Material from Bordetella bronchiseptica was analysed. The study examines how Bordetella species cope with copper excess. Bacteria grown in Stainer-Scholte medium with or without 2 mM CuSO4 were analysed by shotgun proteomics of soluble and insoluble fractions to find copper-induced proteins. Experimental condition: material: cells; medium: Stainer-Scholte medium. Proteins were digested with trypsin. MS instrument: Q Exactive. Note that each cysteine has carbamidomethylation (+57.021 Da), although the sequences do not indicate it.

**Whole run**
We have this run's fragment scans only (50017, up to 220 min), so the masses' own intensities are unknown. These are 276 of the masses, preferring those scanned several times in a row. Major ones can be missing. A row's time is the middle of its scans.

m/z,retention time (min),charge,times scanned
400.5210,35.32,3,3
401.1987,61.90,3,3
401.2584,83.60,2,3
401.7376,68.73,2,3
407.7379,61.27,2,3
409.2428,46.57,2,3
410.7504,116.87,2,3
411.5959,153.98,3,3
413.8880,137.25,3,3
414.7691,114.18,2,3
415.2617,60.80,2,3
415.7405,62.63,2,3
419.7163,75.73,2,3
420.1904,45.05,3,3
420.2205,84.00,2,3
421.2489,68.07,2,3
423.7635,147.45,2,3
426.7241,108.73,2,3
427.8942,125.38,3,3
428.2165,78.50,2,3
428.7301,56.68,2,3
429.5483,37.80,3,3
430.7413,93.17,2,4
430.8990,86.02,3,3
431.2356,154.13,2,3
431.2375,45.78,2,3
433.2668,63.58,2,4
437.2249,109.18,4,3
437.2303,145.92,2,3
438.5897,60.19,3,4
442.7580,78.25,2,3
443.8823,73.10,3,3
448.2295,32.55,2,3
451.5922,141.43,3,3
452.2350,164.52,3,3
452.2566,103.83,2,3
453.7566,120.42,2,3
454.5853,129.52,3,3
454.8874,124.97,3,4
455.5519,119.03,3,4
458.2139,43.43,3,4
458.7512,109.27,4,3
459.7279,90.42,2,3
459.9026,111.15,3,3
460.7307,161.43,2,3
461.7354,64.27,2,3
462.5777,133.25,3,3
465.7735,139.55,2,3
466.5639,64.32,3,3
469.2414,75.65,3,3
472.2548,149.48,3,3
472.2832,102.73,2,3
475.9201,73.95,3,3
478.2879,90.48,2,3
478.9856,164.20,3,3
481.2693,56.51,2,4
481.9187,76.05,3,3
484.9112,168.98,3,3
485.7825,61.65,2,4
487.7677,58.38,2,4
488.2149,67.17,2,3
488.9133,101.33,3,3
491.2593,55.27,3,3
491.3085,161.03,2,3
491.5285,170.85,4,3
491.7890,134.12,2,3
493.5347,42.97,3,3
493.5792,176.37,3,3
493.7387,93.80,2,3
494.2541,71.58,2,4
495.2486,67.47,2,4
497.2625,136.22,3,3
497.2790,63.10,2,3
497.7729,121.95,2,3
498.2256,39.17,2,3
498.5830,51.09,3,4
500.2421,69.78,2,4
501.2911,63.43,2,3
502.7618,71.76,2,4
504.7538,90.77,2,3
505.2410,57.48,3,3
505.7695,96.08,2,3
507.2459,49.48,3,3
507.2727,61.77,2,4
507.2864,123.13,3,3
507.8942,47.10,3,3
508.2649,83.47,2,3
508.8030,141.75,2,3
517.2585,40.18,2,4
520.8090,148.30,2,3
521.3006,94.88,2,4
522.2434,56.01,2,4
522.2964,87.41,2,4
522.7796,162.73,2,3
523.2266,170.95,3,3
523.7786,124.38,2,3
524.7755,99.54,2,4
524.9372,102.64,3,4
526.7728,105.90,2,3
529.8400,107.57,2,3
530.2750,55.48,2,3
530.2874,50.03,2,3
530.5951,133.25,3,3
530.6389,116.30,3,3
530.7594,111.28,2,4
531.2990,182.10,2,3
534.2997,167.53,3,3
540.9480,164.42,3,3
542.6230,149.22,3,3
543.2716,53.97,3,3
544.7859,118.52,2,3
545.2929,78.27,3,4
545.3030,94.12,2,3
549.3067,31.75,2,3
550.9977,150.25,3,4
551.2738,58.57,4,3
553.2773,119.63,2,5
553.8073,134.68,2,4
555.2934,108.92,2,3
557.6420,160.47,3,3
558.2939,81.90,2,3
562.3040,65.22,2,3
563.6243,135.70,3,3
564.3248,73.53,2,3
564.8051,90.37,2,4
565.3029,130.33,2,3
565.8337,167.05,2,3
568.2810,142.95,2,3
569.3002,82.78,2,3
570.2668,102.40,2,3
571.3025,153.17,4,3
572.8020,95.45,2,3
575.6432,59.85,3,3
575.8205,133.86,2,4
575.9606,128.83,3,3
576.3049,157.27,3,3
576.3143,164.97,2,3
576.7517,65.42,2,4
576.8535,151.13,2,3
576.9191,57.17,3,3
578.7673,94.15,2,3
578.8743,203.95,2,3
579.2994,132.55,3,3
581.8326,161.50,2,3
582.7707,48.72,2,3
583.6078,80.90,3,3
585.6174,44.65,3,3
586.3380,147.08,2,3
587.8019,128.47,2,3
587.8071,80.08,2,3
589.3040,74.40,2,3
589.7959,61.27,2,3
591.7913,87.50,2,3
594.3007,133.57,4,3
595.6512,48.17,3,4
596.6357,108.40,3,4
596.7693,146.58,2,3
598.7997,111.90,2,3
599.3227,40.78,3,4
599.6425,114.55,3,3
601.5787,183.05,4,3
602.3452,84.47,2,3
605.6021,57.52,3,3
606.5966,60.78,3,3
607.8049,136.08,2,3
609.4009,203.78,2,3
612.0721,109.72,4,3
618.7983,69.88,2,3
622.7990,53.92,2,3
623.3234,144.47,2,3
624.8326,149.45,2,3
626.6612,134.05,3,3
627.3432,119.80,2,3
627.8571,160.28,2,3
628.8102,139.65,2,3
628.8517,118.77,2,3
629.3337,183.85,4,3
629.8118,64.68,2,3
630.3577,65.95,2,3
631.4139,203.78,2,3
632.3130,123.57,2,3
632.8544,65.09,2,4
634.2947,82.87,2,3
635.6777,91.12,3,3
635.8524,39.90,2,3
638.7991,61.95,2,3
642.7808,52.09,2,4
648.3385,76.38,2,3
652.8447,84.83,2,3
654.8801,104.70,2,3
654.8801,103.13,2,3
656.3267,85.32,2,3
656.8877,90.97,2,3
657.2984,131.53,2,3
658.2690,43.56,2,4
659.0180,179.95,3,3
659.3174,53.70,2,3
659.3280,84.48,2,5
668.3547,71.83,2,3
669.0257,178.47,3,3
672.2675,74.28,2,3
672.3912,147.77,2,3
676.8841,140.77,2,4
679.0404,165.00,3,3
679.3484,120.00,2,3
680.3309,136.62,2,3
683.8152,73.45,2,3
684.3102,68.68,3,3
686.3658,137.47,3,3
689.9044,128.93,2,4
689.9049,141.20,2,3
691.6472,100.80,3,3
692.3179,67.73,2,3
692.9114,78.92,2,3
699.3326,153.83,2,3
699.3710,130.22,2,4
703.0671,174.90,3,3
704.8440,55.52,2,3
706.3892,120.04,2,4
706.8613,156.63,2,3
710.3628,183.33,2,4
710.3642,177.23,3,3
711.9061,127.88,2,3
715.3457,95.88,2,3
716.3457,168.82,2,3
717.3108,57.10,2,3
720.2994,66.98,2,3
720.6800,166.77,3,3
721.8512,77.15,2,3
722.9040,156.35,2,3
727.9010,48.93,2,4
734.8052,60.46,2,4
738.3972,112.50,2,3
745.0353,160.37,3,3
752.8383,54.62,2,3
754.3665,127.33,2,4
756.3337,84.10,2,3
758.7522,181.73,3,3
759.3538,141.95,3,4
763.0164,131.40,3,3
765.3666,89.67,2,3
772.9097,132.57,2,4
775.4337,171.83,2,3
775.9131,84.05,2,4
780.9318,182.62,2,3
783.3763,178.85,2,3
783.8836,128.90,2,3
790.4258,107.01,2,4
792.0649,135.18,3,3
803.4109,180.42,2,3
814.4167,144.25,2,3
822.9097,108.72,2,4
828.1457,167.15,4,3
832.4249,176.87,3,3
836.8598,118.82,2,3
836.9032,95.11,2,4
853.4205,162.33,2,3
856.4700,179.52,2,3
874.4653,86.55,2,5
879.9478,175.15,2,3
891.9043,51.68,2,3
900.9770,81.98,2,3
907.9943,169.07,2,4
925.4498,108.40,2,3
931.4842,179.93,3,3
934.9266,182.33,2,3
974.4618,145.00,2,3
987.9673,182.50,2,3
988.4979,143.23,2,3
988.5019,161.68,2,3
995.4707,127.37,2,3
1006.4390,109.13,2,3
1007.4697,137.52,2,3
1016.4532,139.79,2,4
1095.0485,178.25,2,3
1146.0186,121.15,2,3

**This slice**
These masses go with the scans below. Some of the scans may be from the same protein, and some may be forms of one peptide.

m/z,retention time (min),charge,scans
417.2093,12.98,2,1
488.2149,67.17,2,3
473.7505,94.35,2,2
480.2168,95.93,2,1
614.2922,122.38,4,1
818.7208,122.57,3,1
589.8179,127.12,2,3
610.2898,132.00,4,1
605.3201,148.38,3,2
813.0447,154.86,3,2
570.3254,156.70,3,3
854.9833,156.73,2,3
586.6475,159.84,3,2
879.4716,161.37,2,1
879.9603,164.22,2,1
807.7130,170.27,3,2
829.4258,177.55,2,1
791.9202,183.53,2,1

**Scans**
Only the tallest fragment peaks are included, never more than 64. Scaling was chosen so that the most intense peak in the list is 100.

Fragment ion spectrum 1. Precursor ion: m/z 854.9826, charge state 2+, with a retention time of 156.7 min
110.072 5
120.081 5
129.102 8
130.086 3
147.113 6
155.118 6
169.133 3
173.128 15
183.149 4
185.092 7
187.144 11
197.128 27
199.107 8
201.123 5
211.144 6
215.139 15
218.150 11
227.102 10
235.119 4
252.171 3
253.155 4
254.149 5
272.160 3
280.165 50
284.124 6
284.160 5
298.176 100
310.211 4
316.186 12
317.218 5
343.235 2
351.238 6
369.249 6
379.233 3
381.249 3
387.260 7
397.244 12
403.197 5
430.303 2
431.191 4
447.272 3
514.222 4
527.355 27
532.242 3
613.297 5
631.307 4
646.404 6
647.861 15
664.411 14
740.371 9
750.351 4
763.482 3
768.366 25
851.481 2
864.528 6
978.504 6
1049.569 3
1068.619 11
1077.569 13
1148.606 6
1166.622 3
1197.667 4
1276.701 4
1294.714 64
Best hit: ITTVPEGFTVHPLVAK (high, 99%)
Protein: 2-oxoglutarate dehydrogenase E1 component (odhA, A0A0H3LU49)
Peak assignments: 147.113 (y1+), 218.150 (y2+), 317.218 (y3+), 430.303 (y4+), 527.355 (y5+), 664.411 (y6+), 763.482 (y7+), 864.528 (y8+), 1068.619 (y10+), 1197.667 (y11+), 1294.714 (y12+), 647.861 (y12++), 215.139 (b2+), 316.186 (b3+), 129.102 (y1-H2O+), 130.086 (y1-NH3+), 201.123 (y2-NH3+), 1276.701 (y12-H2O+), 197.128 (b2-H2O+), 298.176 (b3-H2O+), 397.244 (b4-H2O+), 187.144 (a2+), 183.149 (int PL-CO), 199.107 (int PE-CO), 211.144 (int PL), 227.102 (int PE), 235.119 (int HP), 284.124 (int PEG), 310.211 (int PLV), 381.249 (int PLVA), 431.191 (int PEGF), 447.272 (int VHPL), 532.242 (int PEGFT), 631.307 (int PEGFTV), 110.072 (Imm-H), 120.081 (Imm-F)

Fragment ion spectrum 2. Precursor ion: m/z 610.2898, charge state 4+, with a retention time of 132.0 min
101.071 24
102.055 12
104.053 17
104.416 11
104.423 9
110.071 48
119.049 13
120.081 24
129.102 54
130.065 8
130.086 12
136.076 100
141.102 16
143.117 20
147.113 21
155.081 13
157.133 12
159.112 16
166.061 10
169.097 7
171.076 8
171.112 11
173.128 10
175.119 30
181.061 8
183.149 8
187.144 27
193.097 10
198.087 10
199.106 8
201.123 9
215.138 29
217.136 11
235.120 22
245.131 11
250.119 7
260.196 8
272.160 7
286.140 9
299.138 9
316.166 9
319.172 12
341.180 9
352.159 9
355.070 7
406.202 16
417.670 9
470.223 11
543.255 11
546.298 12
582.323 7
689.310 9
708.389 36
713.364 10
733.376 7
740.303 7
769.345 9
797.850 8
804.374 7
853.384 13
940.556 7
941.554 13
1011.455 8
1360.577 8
Best hit: QSGLTLMLPHGYEGQGPEHSSGR (fairly high, 90%)
Protein: 2-oxoglutarate dehydrogenase E1 component (odhA, A0A0H3LU49)
Peak assignments: 175.119 (y1+), 319.172 (y3+), 406.202 (y4+), 543.255 (y5+), 769.345 (y7+), 1011.455 (y10+), 1360.577 (y13+), 797.850 (y15++), 198.087 (b2-H2O+), 470.223 (b5-NH3+), 582.323 (b6-H2O+), 713.364 (b7-H2O+), 101.071 (a1+), 272.160 (int GLT), 102.055 (Imm-E), 104.053 (Imm-M), 110.071 (Imm-H), 136.076 (Imm-Y)

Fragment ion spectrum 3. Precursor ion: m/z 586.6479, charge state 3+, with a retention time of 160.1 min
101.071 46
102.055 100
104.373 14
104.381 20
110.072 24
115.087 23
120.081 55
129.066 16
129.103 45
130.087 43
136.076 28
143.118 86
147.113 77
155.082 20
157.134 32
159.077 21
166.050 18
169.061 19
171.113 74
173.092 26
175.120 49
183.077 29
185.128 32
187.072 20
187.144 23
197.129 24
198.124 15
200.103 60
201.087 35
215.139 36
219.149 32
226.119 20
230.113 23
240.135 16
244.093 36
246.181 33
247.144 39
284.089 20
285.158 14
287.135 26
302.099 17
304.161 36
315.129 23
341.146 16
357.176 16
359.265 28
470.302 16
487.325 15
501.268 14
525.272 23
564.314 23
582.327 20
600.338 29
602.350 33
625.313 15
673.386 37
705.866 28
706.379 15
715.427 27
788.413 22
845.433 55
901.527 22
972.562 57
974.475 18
Best hit: LTTQGVLAEGDADQLVK (high, 99%)
Protein: 2-oxoglutarate dehydrogenase E1 component (odhA, A0A0H3LU49)
Peak assignments: 147.113 (y1+), 246.181 (y2+), 359.265 (y3+), 487.325 (y4+), 602.350 (y5+), 673.386 (y6+), 788.413 (y7+), 845.433 (y8+), 974.475 (y9+), 215.139 (b2+), 501.268 (b5+), 600.338 (b6+), 129.103 (y1-H2O+), 130.087 (y1-NH3+), 470.302 (y4-NH3+), 197.129 (b2-H2O+), 582.327 (b6-H2O+), 187.144 (a2+), 244.093 (int GDA), 284.089 (int EGD-H2O), 285.158 (int QGV), 287.135 (int TQG), 302.099 (int EGD), 315.129 (int ADQ), 357.176 (int DQL), 101.071 (Imm-Q), 102.055 (Imm-E)

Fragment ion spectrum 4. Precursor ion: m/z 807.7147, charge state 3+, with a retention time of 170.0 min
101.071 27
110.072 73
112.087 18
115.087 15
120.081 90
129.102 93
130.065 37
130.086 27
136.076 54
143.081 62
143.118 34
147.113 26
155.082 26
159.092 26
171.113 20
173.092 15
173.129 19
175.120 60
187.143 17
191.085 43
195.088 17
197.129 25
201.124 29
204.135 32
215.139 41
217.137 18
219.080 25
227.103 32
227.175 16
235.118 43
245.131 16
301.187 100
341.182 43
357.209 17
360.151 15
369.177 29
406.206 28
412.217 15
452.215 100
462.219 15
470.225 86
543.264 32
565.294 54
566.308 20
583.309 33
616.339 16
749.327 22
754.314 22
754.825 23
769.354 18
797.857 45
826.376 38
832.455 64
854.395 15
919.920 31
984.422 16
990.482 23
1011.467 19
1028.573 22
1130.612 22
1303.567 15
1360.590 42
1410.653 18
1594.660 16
Relative to scan 2, the neutral mass is about 17.01 Da lighter. Recurring here: that scan's y1+, y4+, y5+, y7+, y10+, y13+ and y15++.
Best hit: [-17.0265]-QSGLTLMLPHGYEGQGPEHSSGR (high, 99%)
Protein: 2-oxoglutarate dehydrogenase E1 component (odhA, A0A0H3LU49)
Peak assignments: 175.120 (y1+), 406.206 (y4+), 543.264 (y5+), 769.354 (y7+), 826.376 (y8+), 1011.467 (y10+), 1303.567 (y12+), 1360.590 (y13+), 749.327 (y14++), 797.857 (y15++), 854.395 (y16++), 919.920 (y17++), 369.177 (b4+), 470.225 (b5+), 583.309 (b6+), 452.215 (b5-H2O+), 565.294 (b6-H2O+), 341.182 (a4+), 101.071 (Imm-Q), 110.072 (Imm-H), 112.087 (Imm-R-NH3), 136.076 (Imm-Y)

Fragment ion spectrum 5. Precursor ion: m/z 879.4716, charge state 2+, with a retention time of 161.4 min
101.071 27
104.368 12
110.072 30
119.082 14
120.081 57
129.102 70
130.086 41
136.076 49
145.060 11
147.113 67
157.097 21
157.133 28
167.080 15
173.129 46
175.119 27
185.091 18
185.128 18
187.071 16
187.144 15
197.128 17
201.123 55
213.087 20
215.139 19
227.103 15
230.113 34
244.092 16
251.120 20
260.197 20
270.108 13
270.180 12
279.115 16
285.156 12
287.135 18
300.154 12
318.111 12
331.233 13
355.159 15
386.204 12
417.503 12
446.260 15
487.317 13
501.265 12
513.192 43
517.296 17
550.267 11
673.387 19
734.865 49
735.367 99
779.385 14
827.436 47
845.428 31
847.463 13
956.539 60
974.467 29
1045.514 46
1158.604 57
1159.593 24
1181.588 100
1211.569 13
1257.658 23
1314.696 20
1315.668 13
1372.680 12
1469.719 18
Same neutral mass as scan 3, at another charge. Shared peaks include that scan's b2+, b5+, y1+, y4+, y6+, y8+ and y9+.
Best hit: LTTQGVLAEGDADQLVK (high, 99%)
Protein: 2-oxoglutarate dehydrogenase E1 component (odhA, A0A0H3LU49)
Peak assignments: 147.113 (y1+), 487.317 (y4+), 673.387 (y6+), 845.428 (y8+), 974.467 (y9+), 1045.514 (y10+), 1158.604 (y11+), 1257.658 (y12+), 1314.696 (y13+), 215.139 (b2+), 501.265 (b5+), 129.102 (y1-H2O+), 130.086 (y1-NH3+), 827.436 (y8-H2O+), 197.128 (b2-H2O+), 187.144 (a2+), 244.092 (int GDA), 270.180 (int GVL), 285.156 (int QGV), 287.135 (int TQG), 386.204 (int TQGV), 101.071 (Imm-Q)

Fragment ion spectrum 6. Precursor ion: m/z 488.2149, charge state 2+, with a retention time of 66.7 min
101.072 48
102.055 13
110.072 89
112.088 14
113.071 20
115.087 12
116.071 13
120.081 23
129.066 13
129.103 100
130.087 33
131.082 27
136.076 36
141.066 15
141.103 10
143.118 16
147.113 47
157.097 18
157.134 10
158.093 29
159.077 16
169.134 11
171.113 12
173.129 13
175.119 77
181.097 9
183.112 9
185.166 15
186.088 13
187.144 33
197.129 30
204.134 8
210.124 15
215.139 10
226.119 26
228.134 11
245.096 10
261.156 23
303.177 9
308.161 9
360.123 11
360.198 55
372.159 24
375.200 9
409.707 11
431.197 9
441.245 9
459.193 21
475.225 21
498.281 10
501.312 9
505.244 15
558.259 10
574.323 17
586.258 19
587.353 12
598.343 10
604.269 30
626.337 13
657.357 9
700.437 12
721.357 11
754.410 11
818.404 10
Best hit: [-17.0265]-QLM[+15.9949]EDGQR (high, 99%)
Protein: 2-oxoglutarate dehydrogenase E1 component (odhA, A0A0H3LU49)
Peak assignments: 175.119 (y1+), 303.177 (y2+), 360.198 (y3+), 475.225 (y4+), 604.269 (y5+), 372.159 (b3+), 158.093 (y1-NH3+), 586.258 (y5-H2O+), 308.161 (b3-CH4SO+), 197.129 (a2+), 101.072 (Imm-Q), 102.055 (Imm-E), 112.088 (Imm-R-NH3)

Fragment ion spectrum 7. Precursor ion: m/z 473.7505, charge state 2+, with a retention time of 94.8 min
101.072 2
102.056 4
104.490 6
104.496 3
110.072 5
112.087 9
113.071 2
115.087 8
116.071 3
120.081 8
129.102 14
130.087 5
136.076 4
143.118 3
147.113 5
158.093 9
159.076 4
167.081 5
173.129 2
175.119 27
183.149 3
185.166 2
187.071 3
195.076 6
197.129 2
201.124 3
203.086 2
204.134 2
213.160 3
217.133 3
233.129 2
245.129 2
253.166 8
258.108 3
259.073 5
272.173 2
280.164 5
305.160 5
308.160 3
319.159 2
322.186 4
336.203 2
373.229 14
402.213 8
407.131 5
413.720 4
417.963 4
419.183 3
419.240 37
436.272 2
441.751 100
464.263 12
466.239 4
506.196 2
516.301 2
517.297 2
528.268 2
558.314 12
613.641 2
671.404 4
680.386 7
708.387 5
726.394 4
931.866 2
Best hit: [-17.0265]-QM[+15.9949]IRPFR (high, 99%)
Protein: 2-oxoglutarate dehydrogenase E1 component (odhA, A0A0H3LU49)
Peak assignments: 175.119 (y1+), 322.186 (y2+), 419.240 (y3+), 259.073 (b2+), 528.268 (b4+), 158.093 (y1-NH3+), 305.160 (y2-NH3+), 402.213 (y3-NH3+), 558.314 (y4-NH3+), 671.404 (y5-NH3+), 336.203 (y5-NH3++), 195.076 (b2-CH4SO+), 308.160 (b3-CH4SO+), 464.263 (b4-CH4SO+), 708.387 (b6-CH4SO+), 441.751 (precursor-CH4SO++), 101.072 (Imm-Q), 112.087 (Imm-R-NH3), 120.081 (Imm-F)

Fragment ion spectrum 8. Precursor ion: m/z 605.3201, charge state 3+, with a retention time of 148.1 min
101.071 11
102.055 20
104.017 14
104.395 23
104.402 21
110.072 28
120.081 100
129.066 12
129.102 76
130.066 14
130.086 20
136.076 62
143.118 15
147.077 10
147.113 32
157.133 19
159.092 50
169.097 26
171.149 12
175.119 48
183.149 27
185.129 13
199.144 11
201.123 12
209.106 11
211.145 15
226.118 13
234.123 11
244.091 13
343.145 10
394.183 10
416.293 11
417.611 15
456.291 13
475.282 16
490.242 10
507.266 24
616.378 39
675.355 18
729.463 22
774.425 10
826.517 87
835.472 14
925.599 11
Best hit: WTDQADTAVPLAELKR (fairly high, 90%)
Protein: 2-oxoglutarate dehydrogenase E1 component (odhA, A0A0H3LU49)
Peak assignments: 175.119 (y1+), 616.378 (y5+), 729.463 (y6+), 826.517 (y7+), 101.071 (Imm-Q), 102.055 (Imm-E), 159.092 (Imm-W)

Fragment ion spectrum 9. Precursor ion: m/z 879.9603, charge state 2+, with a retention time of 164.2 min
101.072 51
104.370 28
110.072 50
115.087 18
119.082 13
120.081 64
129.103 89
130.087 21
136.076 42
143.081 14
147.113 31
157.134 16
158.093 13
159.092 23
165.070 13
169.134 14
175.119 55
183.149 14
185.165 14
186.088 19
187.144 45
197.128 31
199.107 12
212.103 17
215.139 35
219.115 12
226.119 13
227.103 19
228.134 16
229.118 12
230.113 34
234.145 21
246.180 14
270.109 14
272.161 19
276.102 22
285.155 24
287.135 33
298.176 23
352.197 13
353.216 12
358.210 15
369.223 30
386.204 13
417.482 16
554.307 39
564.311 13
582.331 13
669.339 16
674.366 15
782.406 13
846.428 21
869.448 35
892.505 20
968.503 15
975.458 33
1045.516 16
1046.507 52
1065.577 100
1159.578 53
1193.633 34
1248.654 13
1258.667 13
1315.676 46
Compared with scan 5, the neutral mass is about 0.98 Da heavier. The peaks in common include that scan's b2+ and y1+. Moved by the same mass: scan 5's y6+ to 674.366, y9+ to 975.458, y10+ to 1046.507, y11+ to 1159.578, y13+ to 1315.676.
Best hit: LTTQGVLAEGDADQ[+0.9840]LVK (fairly high, 90%)
Protein: 2-oxoglutarate dehydrogenase E1 component (odhA, A0A0H3LU49)
Peak assignments: 147.113 (y1+), 246.180 (y2+), 674.366 (y6+), 846.428 (y8+), 975.458 (y9+), 1046.507 (y10+), 1159.578 (y11+), 1258.667 (y12+), 1315.676 (y13+), 215.139 (b2+), 129.103 (y1-H2O+), 130.087 (y1-NH3+), 197.128 (b2-H2O+), 298.176 (b3-H2O+), 582.331 (b6-H2O+), 187.144 (a2+), 285.155 (int QGV), 287.135 (int TQG), 386.204 (int TQGV), 101.072 (Imm-Q)

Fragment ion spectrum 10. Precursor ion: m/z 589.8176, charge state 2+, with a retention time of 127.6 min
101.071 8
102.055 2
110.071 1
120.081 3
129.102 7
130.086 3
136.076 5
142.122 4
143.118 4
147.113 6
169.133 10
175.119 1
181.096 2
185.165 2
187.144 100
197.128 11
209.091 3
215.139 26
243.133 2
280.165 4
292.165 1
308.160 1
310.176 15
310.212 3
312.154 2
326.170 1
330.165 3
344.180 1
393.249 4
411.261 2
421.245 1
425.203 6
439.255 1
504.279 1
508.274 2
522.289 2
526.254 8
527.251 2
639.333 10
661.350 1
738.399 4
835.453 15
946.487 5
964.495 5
Best hit: TIEPVLTDYK (high, 99%)
Protein: 2-oxoglutarate dehydrogenase E1 component (odhA, A0A0H3LU49)
Peak assignments: 147.113 (y1+), 310.176 (y2+), 425.203 (y3+), 526.254 (y4+), 639.333 (y5+), 738.399 (y6+), 835.453 (y7+), 964.495 (y8+), 215.139 (b2+), 344.180 (b3+), 129.102 (y1-H2O+), 130.086 (y1-NH3+), 292.165 (y2-H2O+), 946.487 (y8-H2O+), 197.128 (b2-H2O+), 326.170 (b3-H2O+), 522.289 (b5-H2O+), 187.144 (a2+), 243.133 (int IE), 310.212 (int PVL), 312.154 (int LTD-H2O), 330.165 (int LTD), 411.261 (int PVLT), 439.255 (int IEPV), 102.055 (Imm-E), 136.076 (Imm-Y)

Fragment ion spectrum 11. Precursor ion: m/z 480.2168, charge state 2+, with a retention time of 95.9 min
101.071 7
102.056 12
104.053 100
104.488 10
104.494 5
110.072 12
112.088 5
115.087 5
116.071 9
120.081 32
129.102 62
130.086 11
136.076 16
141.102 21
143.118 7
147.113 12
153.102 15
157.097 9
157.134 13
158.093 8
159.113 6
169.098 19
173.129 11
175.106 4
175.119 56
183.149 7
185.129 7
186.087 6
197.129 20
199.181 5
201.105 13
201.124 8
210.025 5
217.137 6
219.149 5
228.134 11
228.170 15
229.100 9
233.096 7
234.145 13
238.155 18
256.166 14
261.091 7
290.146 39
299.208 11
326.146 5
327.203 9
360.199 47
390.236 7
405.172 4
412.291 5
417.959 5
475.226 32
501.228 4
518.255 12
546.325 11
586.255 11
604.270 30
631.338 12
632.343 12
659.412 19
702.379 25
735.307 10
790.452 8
Compared with scan 6, the neutral mass is about 16.00 Da lighter. The peaks in common include scan 6's y1+, y3+, y4+ and y5+.
Best hit: [-17.0265]-QLMEDGQR (high, 99%)
Protein: 2-oxoglutarate dehydrogenase E1 component (odhA, A0A0H3LU49)
Peak assignments: 175.119 (y1+), 360.199 (y3+), 475.226 (y4+), 604.270 (y5+), 735.307 (y6+), 158.093 (y1-NH3+), 586.255 (y5-H2O+), 197.129 (a2+), 101.071 (Imm-Q), 102.056 (Imm-E), 104.053 (Imm-M), 112.088 (Imm-R-NH3)
Probably mixed in: APMIGVGVSK (2+), giving 147.113 (y1+), 169.098 (b2+), 234.145 (y2+), 390.236 (y4+), 546.325 (y6+), 659.412 (y7+), 790.452 (y8+)

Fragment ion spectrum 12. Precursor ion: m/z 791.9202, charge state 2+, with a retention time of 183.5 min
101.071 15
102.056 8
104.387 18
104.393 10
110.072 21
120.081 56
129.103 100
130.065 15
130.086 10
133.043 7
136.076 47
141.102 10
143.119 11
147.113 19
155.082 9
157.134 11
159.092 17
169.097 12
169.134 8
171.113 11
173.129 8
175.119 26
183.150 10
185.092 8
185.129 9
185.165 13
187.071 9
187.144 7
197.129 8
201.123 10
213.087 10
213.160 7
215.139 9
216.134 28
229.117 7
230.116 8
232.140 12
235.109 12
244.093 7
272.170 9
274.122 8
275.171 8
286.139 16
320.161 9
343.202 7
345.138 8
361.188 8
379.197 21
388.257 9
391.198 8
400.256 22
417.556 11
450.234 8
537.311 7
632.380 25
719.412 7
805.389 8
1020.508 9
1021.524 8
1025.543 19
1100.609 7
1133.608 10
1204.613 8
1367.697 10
Best hit: SKYAIDWSPFLGAK (high, 99%)
Protein: 2-oxoglutarate dehydrogenase E1 component (odhA, A0A0H3LU49)
Peak assignments: 147.113 (y1+), 275.171 (y3+), 388.257 (y4+), 632.380 (y6+), 719.412 (y7+), 1020.508 (y9+), 1133.608 (y10+), 1367.697 (y12+), 216.134 (b2+), 379.197 (b3+), 450.234 (b4+), 129.103 (y1-H2O+), 130.086 (y1-NH3+), 201.123 (y2-NH3+), 361.188 (b3-H2O+), 120.081 (Imm-F), 136.076 (Imm-Y), 159.092 (Imm-W)

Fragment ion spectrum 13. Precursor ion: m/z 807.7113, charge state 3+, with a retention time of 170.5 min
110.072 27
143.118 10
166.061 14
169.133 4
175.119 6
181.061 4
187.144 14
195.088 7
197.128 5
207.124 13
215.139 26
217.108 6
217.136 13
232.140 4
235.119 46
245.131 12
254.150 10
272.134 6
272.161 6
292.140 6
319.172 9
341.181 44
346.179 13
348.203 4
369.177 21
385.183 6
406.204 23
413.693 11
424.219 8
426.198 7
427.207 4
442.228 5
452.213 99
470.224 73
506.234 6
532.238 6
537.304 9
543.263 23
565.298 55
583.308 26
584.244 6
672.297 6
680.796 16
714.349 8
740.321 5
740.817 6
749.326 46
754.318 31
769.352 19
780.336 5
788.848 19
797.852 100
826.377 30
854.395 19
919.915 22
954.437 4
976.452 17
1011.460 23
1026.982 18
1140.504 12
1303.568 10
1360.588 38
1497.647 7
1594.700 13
Same precursor as scan 4. Recurring here: scan 4's y8+, y10+, y12+, y13+, y14++, y15++, y16++ and y17++.
Best hit: [-17.0265]-QSGLTLMLPHGYEGQGPEHSSGR (high, 99%)
Protein: 2-oxoglutarate dehydrogenase E1 component (odhA, A0A0H3LU49)
Peak assignments: 175.119 (y1+), 232.140 (y2+), 319.172 (y3+), 406.204 (y4+), 543.263 (y5+), 272.134 (y5++), 769.352 (y7+), 385.183 (y7++), 826.377 (y8+), 413.693 (y8++), 954.437 (y9+), 1011.460 (y10+), 506.234 (y10++), 1140.504 (y11+), 1303.568 (y12+), 1360.588 (y13+), 680.796 (y13++), 1497.647 (y14+), 749.326 (y14++), 1594.700 (y15+), 797.852 (y15++), 854.395 (y16++), 919.915 (y17++), 976.452 (y18++), 1026.982 (y19++), 369.177 (b4+), 470.224 (b5+), 583.308 (b6+), 714.349 (b7+), 740.321 (y14-H2O++), 740.817 (y14-NH3++), 788.848 (y15-H2O++), 181.061 (b2-H2O+), 452.213 (b5-H2O+), 565.298 (b6-H2O+), 341.181 (a4+), 442.228 (a5+), 187.144 (int LT-CO), 195.088 (int HG), 197.128 (int LT-H2O), 207.124 (int PH-CO), 215.139 (int LT), 217.136 (int LM-CO), 235.119 (int PH), 245.131 (int LM), 254.150 (int GLT-H2O), 272.161 (int GLT), 292.140 (int PHG), 346.179 (int TLM), 348.203 (int LPH), 584.244 (int PHGYE), 110.072 (Imm-H)

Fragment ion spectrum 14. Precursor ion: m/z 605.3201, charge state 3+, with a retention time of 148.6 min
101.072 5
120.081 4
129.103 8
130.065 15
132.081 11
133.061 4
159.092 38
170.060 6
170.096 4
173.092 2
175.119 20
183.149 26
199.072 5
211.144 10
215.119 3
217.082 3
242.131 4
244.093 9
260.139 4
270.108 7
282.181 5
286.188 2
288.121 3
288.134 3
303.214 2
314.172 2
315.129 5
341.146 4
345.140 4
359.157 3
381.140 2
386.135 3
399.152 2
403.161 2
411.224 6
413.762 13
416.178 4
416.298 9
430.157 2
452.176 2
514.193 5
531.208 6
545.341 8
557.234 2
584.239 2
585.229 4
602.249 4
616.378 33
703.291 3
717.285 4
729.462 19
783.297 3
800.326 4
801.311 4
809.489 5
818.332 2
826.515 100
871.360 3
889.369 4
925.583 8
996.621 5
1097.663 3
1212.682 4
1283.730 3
The same precursor as scan 8. Shared peaks include scan 8's y1+, y5+, y6+ and y7+.
Best hit: WTDQADTAVPLAELKR (high, 99%)
Protein: 2-oxoglutarate dehydrogenase E1 component (odhA, A0A0H3LU49)
Peak assignments: 175.119 (y1+), 303.214 (y2+), 416.298 (y3+), 545.341 (y4+), 616.378 (y5+), 729.462 (y6+), 826.515 (y7+), 413.762 (y7++), 925.583 (y8+), 996.621 (y9+), 1097.663 (y10+), 1283.730 (y12+), 288.134 (b2+), 403.161 (b3+), 717.285 (b6+), 818.332 (b7+), 889.369 (b8+), 286.188 (y2-NH3+), 809.489 (y7-NH3+), 514.193 (b4-NH3+), 585.229 (b5-NH3+), 800.326 (b7-H2O+), 801.311 (b7-NH3+), 871.360 (b8-H2O+), 260.139 (a2+), 173.092 (int TA), 183.149 (int PL-CO), 199.072 (int TD-H2O), 211.144 (int PL), 217.082 (int TD), 244.093 (int DQ), 270.108 (int ADT-H2O), 282.181 (int PLA), 288.121 (int ADT), 314.172 (int LAE), 315.129 (int DQA), 345.140 (int TDQ), 359.157 (int ADTA), 411.224 (int PLAE), 416.178 (int TDQA), 430.157 (int DQAD), 101.072 (Imm-Q), 159.092 (Imm-W)

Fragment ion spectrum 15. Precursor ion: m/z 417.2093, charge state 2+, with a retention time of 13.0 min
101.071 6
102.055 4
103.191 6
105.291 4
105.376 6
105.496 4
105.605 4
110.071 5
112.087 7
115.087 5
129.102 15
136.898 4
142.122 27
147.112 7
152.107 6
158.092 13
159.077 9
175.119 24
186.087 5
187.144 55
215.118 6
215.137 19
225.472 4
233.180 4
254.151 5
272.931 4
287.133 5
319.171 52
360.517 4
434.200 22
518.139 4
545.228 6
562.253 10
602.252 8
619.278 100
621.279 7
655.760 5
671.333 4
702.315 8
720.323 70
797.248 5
Best hit: ITGQDSGR (high, 99%)
Protein: 2-oxoglutarate dehydrogenase E1 component (odhA, A0A0H3LU49)
Peak assignments: 175.119 (y1+), 319.171 (y3+), 434.200 (y4+), 562.253 (y5+), 619.278 (y6+), 720.323 (y7+), 215.137 (b2+), 158.092 (y1-NH3+), 215.118 (y2-NH3+), 545.228 (y5-NH3+), 602.252 (y6-NH3+), 702.315 (y7-H2O+), 254.151 (b3-H2O+), 187.144 (a2+), 159.077 (int TG), 186.087 (int GQ), 287.133 (int TGQ), 101.071 (Imm-Q), 112.087 (Imm-R-NH3)

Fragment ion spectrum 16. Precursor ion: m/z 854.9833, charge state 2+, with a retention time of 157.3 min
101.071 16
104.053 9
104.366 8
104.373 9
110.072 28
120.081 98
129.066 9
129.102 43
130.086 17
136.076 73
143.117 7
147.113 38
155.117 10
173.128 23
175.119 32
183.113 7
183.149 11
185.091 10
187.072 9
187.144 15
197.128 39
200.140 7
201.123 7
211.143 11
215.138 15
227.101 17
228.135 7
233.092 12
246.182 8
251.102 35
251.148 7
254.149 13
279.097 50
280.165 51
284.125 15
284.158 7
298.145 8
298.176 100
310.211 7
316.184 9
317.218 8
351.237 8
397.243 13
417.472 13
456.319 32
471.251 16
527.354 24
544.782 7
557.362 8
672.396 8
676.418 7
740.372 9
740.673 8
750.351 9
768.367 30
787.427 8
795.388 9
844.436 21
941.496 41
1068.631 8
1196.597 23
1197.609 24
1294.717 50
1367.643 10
The same precursor as scan 1. The peaks in common include that scan's b2+, b3+, y1+, y3+, y5+, y10+ and y12+.
Best hit: ITTVPEGFTVHPLVAK (fairly high, 90%)
Protein: 2-oxoglutarate dehydrogenase E1 component (odhA, A0A0H3LU49)
Peak assignments: 147.113 (y1+), 317.218 (y3+), 527.354 (y5+), 1068.631 (y10+), 1294.717 (y12+), 215.138 (b2+), 316.184 (b3+), 129.102 (y1-H2O+), 130.086 (y1-NH3+), 200.140 (y2-H2O+), 201.123 (y2-NH3+), 197.128 (b2-H2O+), 298.176 (b3-H2O+), 397.243 (b4-H2O+), 187.144 (a2+), 284.125 (int PEG), 310.211 (int PLV), 110.072 (Imm-H), 120.081 (Imm-F)

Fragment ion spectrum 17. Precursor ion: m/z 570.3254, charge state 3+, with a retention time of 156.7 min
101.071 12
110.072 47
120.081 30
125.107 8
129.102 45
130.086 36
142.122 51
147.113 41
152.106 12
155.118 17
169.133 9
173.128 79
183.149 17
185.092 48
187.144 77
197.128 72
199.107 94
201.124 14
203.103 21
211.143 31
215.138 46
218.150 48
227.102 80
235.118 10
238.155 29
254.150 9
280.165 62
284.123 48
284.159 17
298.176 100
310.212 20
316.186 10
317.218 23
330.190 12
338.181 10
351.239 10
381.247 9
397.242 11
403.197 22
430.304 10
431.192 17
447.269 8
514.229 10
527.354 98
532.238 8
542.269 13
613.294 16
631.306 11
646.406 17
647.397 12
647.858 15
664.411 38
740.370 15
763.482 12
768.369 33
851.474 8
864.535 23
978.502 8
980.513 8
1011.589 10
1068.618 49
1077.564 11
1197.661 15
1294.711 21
Same neutral mass as scan 16, at another charge. The peaks in common include that scan's b2+, b3+, y1+, y3+, y5+, y10+ and y12+.
Best hit: ITTVPEGFTVHPLVAK (high, 99%)
Protein: 2-oxoglutarate dehydrogenase E1 component (odhA, A0A0H3LU49)
Peak assignments: 147.113 (y1+), 218.150 (y2+), 317.218 (y3+), 430.304 (y4+), 527.354 (y5+), 664.411 (y6+), 763.482 (y7+), 864.535 (y8+), 1011.589 (y9+), 1068.618 (y10+), 1197.661 (y11+), 1294.711 (y12+), 647.858 (y12++), 215.138 (b2+), 316.186 (b3+), 129.102 (y1-H2O+), 130.086 (y1-NH3+), 201.124 (y2-NH3+), 197.128 (b2-H2O+), 298.176 (b3-H2O+), 397.242 (b4-H2O+), 187.144 (a2+), 183.149 (int PL-CO), 185.092 (int TT-H2O), 199.107 (int PE-CO), 203.103 (int TT), 211.143 (int PL), 227.102 (int PE), 235.118 (int HP), 284.123 (int PEG), 310.212 (int PLV), 338.181 (int TVH), 381.247 (int PLVA), 431.192 (int PEGF), 447.269 (int VHPL), 532.238 (int PEGFT), 631.306 (int PEGFTV), 110.072 (Imm-H), 120.081 (Imm-F)

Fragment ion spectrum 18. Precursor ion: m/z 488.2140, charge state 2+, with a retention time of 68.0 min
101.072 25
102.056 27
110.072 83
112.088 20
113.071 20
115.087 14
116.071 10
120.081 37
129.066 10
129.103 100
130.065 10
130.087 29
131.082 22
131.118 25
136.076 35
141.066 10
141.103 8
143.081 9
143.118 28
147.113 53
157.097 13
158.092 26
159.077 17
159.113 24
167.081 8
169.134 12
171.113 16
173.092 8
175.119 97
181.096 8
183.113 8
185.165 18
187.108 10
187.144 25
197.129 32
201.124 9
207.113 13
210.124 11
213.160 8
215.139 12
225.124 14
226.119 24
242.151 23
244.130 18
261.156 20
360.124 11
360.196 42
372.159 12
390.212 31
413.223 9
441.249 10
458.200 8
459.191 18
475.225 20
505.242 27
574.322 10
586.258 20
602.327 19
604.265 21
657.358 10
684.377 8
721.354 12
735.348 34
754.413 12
The same precursor as scan 6. Recurring here: scan 6's b3+, y1+, y3+, y4+ and y5+.
Best hit: [-17.0265]-QLM[+15.9949]EDGQR (high, 99%)
Protein: 2-oxoglutarate dehydrogenase E1 component (odhA, A0A0H3LU49)
Peak assignments: 175.119 (y1+), 360.196 (y3+), 475.225 (y4+), 604.265 (y5+), 225.124 (b2+), 372.159 (b3+), 158.092 (y1-NH3+), 458.200 (y4-NH3+), 586.258 (y5-H2O+), 207.113 (b2-H2O+), 197.129 (a2+), 101.072 (Imm-Q), 102.056 (Imm-E), 112.088 (Imm-R-NH3)

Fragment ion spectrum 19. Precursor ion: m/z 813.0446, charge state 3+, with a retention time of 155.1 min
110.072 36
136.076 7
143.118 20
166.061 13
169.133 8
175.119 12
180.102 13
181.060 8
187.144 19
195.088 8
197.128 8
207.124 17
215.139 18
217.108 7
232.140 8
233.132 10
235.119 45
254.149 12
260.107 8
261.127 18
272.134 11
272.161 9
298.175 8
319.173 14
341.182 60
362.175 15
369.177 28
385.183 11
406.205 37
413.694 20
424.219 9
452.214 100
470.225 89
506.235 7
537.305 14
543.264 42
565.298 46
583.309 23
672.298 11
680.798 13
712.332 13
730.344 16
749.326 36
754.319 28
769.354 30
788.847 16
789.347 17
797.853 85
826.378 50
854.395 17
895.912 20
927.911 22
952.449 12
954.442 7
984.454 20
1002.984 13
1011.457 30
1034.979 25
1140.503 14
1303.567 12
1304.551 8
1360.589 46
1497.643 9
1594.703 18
Compared with scan 4, the neutral mass is about 15.99 Da heavier. Recurring here: that scan's y7+, y8+, y10+, y12+, y13+, y14++, y15++ and y16++. Shifted by that mass, divided by the ion's charge: that scan's y17++ to 927.911.
Best hit: [-17.0265]-QSGLTLM[+15.9949]LPHGYEGQGPEHSSGR (high, 99%)
Protein: 2-oxoglutarate dehydrogenase E1 component (odhA, A0A0H3LU49)
Peak assignments: 175.119 (y1+), 232.140 (y2+), 319.173 (y3+), 406.205 (y4+), 543.264 (y5+), 272.134 (y5++), 769.354 (y7+), 385.183 (y7++), 826.378 (y8+), 413.694 (y8++), 954.442 (y9+), 1011.457 (y10+), 506.235 (y10++), 1140.503 (y11+), 1303.567 (y12+), 1360.589 (y13+), 680.798 (y13++), 1497.643 (y14+), 749.326 (y14++), 1594.703 (y15+), 797.853 (y15++), 854.395 (y16++), 927.911 (y17++), 984.454 (y18++), 1034.979 (y19++), 369.177 (b4+), 470.225 (b5+), 583.309 (b6+), 730.344 (b7+), 788.847 (y15-H2O++), 789.347 (y15-NH3++), 895.912 (y17-CH4SO++), 1002.984 (y19-CH4SO++), 181.060 (b2-H2O+), 452.214 (b5-H2O+), 565.298 (b6-H2O+), 712.332 (b7-H2O+), 341.182 (a4+), 187.144 (int LT-CO), 195.088 (int HG), 197.128 (int LT-H2O), 207.124 (int PH-CO), 215.139 (int LT), 233.132 (int LM[+15.9949]-CO), 235.119 (int PH), 254.149 (int GLT-H2O), 261.127 (int LM[+15.9949]), 272.161 (int GLT), 362.175 (int TLM[+15.9949]), 110.072 (Imm-H), 136.076 (Imm-Y)

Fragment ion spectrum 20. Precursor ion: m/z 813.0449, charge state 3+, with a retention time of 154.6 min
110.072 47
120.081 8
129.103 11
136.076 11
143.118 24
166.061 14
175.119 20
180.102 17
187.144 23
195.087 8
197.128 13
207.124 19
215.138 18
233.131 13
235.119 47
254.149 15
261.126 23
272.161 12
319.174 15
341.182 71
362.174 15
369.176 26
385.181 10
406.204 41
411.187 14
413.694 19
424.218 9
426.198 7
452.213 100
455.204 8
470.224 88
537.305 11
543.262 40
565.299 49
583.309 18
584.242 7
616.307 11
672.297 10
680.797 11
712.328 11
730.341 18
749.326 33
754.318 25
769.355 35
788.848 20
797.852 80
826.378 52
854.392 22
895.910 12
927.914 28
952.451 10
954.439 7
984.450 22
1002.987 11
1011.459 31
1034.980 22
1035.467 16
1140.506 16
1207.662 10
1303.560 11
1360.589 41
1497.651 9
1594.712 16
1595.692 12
The same precursor as scan 19. The peaks in common include scan 19's y14+, y14++, y15+, y15++, y16++, y17++, y18++ and y19++.
Best hit: [-17.0265]-QSGLTLM[+15.9949]LPHGYEGQGPEHSSGR (high, 99%)
Protein: 2-oxoglutarate dehydrogenase E1 component (odhA, A0A0H3LU49)
Peak assignments: 175.119 (y1+), 319.174 (y3+), 406.204 (y4+), 543.262 (y5+), 769.355 (y7+), 385.181 (y7++), 826.378 (y8+), 413.694 (y8++), 954.439 (y9+), 1011.459 (y10+), 1140.506 (y11+), 1303.560 (y12+), 1360.589 (y13+), 680.797 (y13++), 1497.651 (y14+), 749.326 (y14++), 1594.712 (y15+), 797.852 (y15++), 854.392 (y16++), 927.914 (y17++), 984.450 (y18++), 1034.980 (y19++), 369.176 (b4+), 470.224 (b5+), 583.309 (b6+), 730.341 (b7+), 788.848 (y15-H2O++), 895.910 (y17-CH4SO++), 952.451 (y18-CH4SO++), 452.213 (b5-H2O+), 565.299 (b6-H2O+), 712.328 (b7-H2O+), 341.182 (a4+), 187.144 (int LT-CO), 195.087 (int HG), 197.128 (int LT-H2O), 207.124 (int PH-CO), 215.138 (int LT), 233.131 (int LM[+15.9949]-CO), 235.119 (int PH), 254.149 (int GLT-H2O), 261.126 (int LM[+15.9949]), 272.161 (int GLT), 362.174 (int TLM[+15.9949]), 455.204 (int PHGY), 584.242 (int PHGYE), 110.072 (Imm-H), 136.076 (Imm-Y)

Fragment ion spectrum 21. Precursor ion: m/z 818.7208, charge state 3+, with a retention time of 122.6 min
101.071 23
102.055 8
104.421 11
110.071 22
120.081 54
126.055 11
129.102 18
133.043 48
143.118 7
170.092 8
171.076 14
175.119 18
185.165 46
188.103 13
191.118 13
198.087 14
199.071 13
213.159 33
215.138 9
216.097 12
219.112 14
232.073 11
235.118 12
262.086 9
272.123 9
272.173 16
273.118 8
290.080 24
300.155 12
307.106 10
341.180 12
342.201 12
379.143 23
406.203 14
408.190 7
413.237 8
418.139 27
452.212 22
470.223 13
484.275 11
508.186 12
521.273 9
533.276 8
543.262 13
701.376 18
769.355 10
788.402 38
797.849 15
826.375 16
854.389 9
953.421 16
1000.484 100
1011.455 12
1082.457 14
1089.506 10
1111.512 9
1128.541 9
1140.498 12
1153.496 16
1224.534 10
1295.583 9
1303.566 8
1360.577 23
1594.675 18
Relative to scan 2, this peptide measures about 16.01 Da heavier. The peaks in common include that scan's y1+, y4+, y5+, y7+, y10+, y13+ and y15++.
Best hit: QSGLTLM[+15.9949]LPHGYEGQGPEHSSGR (high, 99%)
Protein: 2-oxoglutarate dehydrogenase E1 component (odhA, A0A0H3LU49)
Peak assignments: 175.119 (y1+), 406.203 (y4+), 543.262 (y5+), 769.355 (y7+), 826.375 (y8+), 1011.455 (y10+), 1140.498 (y11+), 1303.566 (y12+), 1360.577 (y13+), 1594.675 (y15+), 797.849 (y15++), 854.389 (y16++), 216.097 (b2+), 273.118 (b3+), 1111.512 (y21-NH3++), 198.087 (b2-H2O+), 199.071 (b2-NH3+), 470.223 (b5-NH3+), 101.071 (a1+), 188.103 (a2+), 102.055 (Imm-E), 110.071 (Imm-H)
Probably mixed in: LVEAAAESSEELM[+15.9949]NK (2+), giving 213.159 (b2+), 342.201 (b3+), 408.190 (y3+), 413.237 (b4+), 484.275 (b5+), 521.273 (y4+), 953.421 (y8+), 1082.457 (y9+), 1153.496 (y10+), 1224.534 (y11+)

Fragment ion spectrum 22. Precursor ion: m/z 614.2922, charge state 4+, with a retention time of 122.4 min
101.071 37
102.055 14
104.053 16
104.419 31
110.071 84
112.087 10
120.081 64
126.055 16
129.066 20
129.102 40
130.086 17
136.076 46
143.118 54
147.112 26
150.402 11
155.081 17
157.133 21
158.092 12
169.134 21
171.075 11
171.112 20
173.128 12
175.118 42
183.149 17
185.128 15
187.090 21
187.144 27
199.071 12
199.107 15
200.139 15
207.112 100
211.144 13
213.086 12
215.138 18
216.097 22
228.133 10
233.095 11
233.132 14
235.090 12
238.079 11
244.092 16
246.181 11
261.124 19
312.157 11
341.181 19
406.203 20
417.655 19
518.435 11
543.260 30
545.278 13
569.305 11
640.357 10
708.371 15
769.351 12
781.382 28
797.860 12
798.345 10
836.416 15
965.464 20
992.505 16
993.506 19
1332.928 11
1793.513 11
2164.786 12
The same neutral mass as scan 21, in a different charge state and at about the same time. Recurring here: that scan's b2+, y1+, y4+, y5+ and y7+.
Best hit: QSGLTLM[+15.9949]LPHGYEGQGPEHSSGR (fairly high, 90%)
Protein: 2-oxoglutarate dehydrogenase E1 component (odhA, A0A0H3LU49)
Peak assignments: 175.118 (y1+), 406.203 (y4+), 543.260 (y5+), 769.351 (y7+), 216.097 (b2+), 158.092 (y1-NH3+), 199.071 (b2-NH3+), 101.071 (a1+), 102.055 (Imm-E), 104.053 (Imm-M), 110.071 (Imm-H), 112.087 (Imm-R-NH3), 136.076 (Imm-Y)

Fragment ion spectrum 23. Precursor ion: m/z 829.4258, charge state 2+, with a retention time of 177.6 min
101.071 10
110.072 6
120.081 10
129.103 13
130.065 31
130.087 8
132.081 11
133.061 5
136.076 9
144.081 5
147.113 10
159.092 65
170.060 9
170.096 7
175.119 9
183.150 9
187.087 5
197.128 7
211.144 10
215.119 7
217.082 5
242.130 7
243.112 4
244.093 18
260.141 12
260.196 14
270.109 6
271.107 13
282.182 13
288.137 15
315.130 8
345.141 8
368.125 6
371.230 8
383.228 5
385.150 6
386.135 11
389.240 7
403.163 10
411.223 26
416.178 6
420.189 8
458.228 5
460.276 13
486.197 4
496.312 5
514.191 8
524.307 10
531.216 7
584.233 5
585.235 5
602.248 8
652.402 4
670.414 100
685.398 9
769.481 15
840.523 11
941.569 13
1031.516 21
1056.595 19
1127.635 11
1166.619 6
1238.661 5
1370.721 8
Compared with scan 14, the neutral mass is about 156.10 Da lighter. Recurring here: that scan's b2+ and b3+. Moved by the same mass: scan 14's y2+ to 147.113 (y1+ here), y3+ to 260.196 (y2+ here), y4+ to 389.240 (y3+ here), y5+ to 460.276 (y4+ here), y7+ to 670.414 (y6+ here).
Best hit: WTDQADTAVPLAELK (high, 99%)
Protein: 2-oxoglutarate dehydrogenase E1 component (odhA, A0A0H3LU49)
Peak assignments: 147.113 (y1+), 260.196 (y2+), 389.240 (y3+), 460.276 (y4+), 670.414 (y6+), 769.481 (y7+), 840.523 (y8+), 941.569 (y9+), 1056.595 (y10+), 1127.635 (y11+), 1370.721 (y13+), 288.137 (b2+), 403.163 (b3+), 531.216 (b4+), 129.103 (y1-H2O+), 130.087 (y1-NH3+), 371.230 (y3-H2O+), 652.402 (y6-H2O+), 1238.661 (y12-NH3+), 385.150 (b3-H2O+), 514.191 (b4-NH3+), 585.235 (b5-NH3+), 260.141 (a2+), 183.150 (int PL-CO), 197.128 (int VP), 211.144 (int PL), 217.082 (int TD), 244.093 (int DQ), 282.182 (int PLA), 315.130 (int DQA), 345.141 (int TDQ), 411.223 (int PLAE), 416.178 (int TDQA), 524.307 (int PLAEL), 101.071 (Imm-Q), 159.092 (Imm-W)

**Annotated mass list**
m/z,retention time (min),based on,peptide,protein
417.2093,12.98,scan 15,ITGQDSGR,odhA
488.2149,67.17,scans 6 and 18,[-17.0265]-QLM[+15.9949]EDGQR,odhA
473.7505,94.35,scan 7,[-17.0265]-QM[+15.9949]IRPFR,odhA
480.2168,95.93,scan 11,[-17.0265]-QLMEDGQR,odhA
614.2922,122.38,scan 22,QSGLTLM[+15.9949]LPHGYEGQGPEHSSGR,odhA
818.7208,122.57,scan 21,QSGLTLM[+15.9949]LPHGYEGQGPEHSSGR,odhA
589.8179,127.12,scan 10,TIEPVLTDYK,odhA
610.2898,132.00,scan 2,QSGLTLMLPHGYEGQGPEHSSGR,odhA
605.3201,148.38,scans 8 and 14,WTDQADTAVPLAELKR,odhA
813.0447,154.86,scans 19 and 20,[-17.0265]-QSGLTLM[+15.9949]LPHGYEGQGPEHSSGR,odhA
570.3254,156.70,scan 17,ITTVPEGFTVHPLVAK,odhA
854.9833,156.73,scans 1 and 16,ITTVPEGFTVHPLVAK,odhA
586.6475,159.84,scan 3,LTTQGVLAEGDADQLVK,odhA
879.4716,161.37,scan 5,LTTQGVLAEGDADQLVK,odhA
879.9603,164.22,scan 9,LTTQGVLAEGDADQ[+0.9840]LVK,odhA
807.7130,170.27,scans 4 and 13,[-17.0265]-QSGLTLMLPHGYEGQGPEHSSGR,odhA
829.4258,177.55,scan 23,WTDQADTAVPLAELK,odhA
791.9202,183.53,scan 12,SKYAIDWSPFLGAK,odhA

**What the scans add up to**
- Scans 1, 2, 3, 4, 5, 6, 7, 8, 9, 10, 11, 12, 13, 14, 15, 16, 17, 18, 19, 20, 21, 22 and 23: 10 peptides of 2-oxoglutarate dehydrogenase E1 component (odhA, A0A0H3LU49). These scans cover residues 499-515, 519-566, 571-586, 623-630, 725-747 and 778-784 of its 956 residues.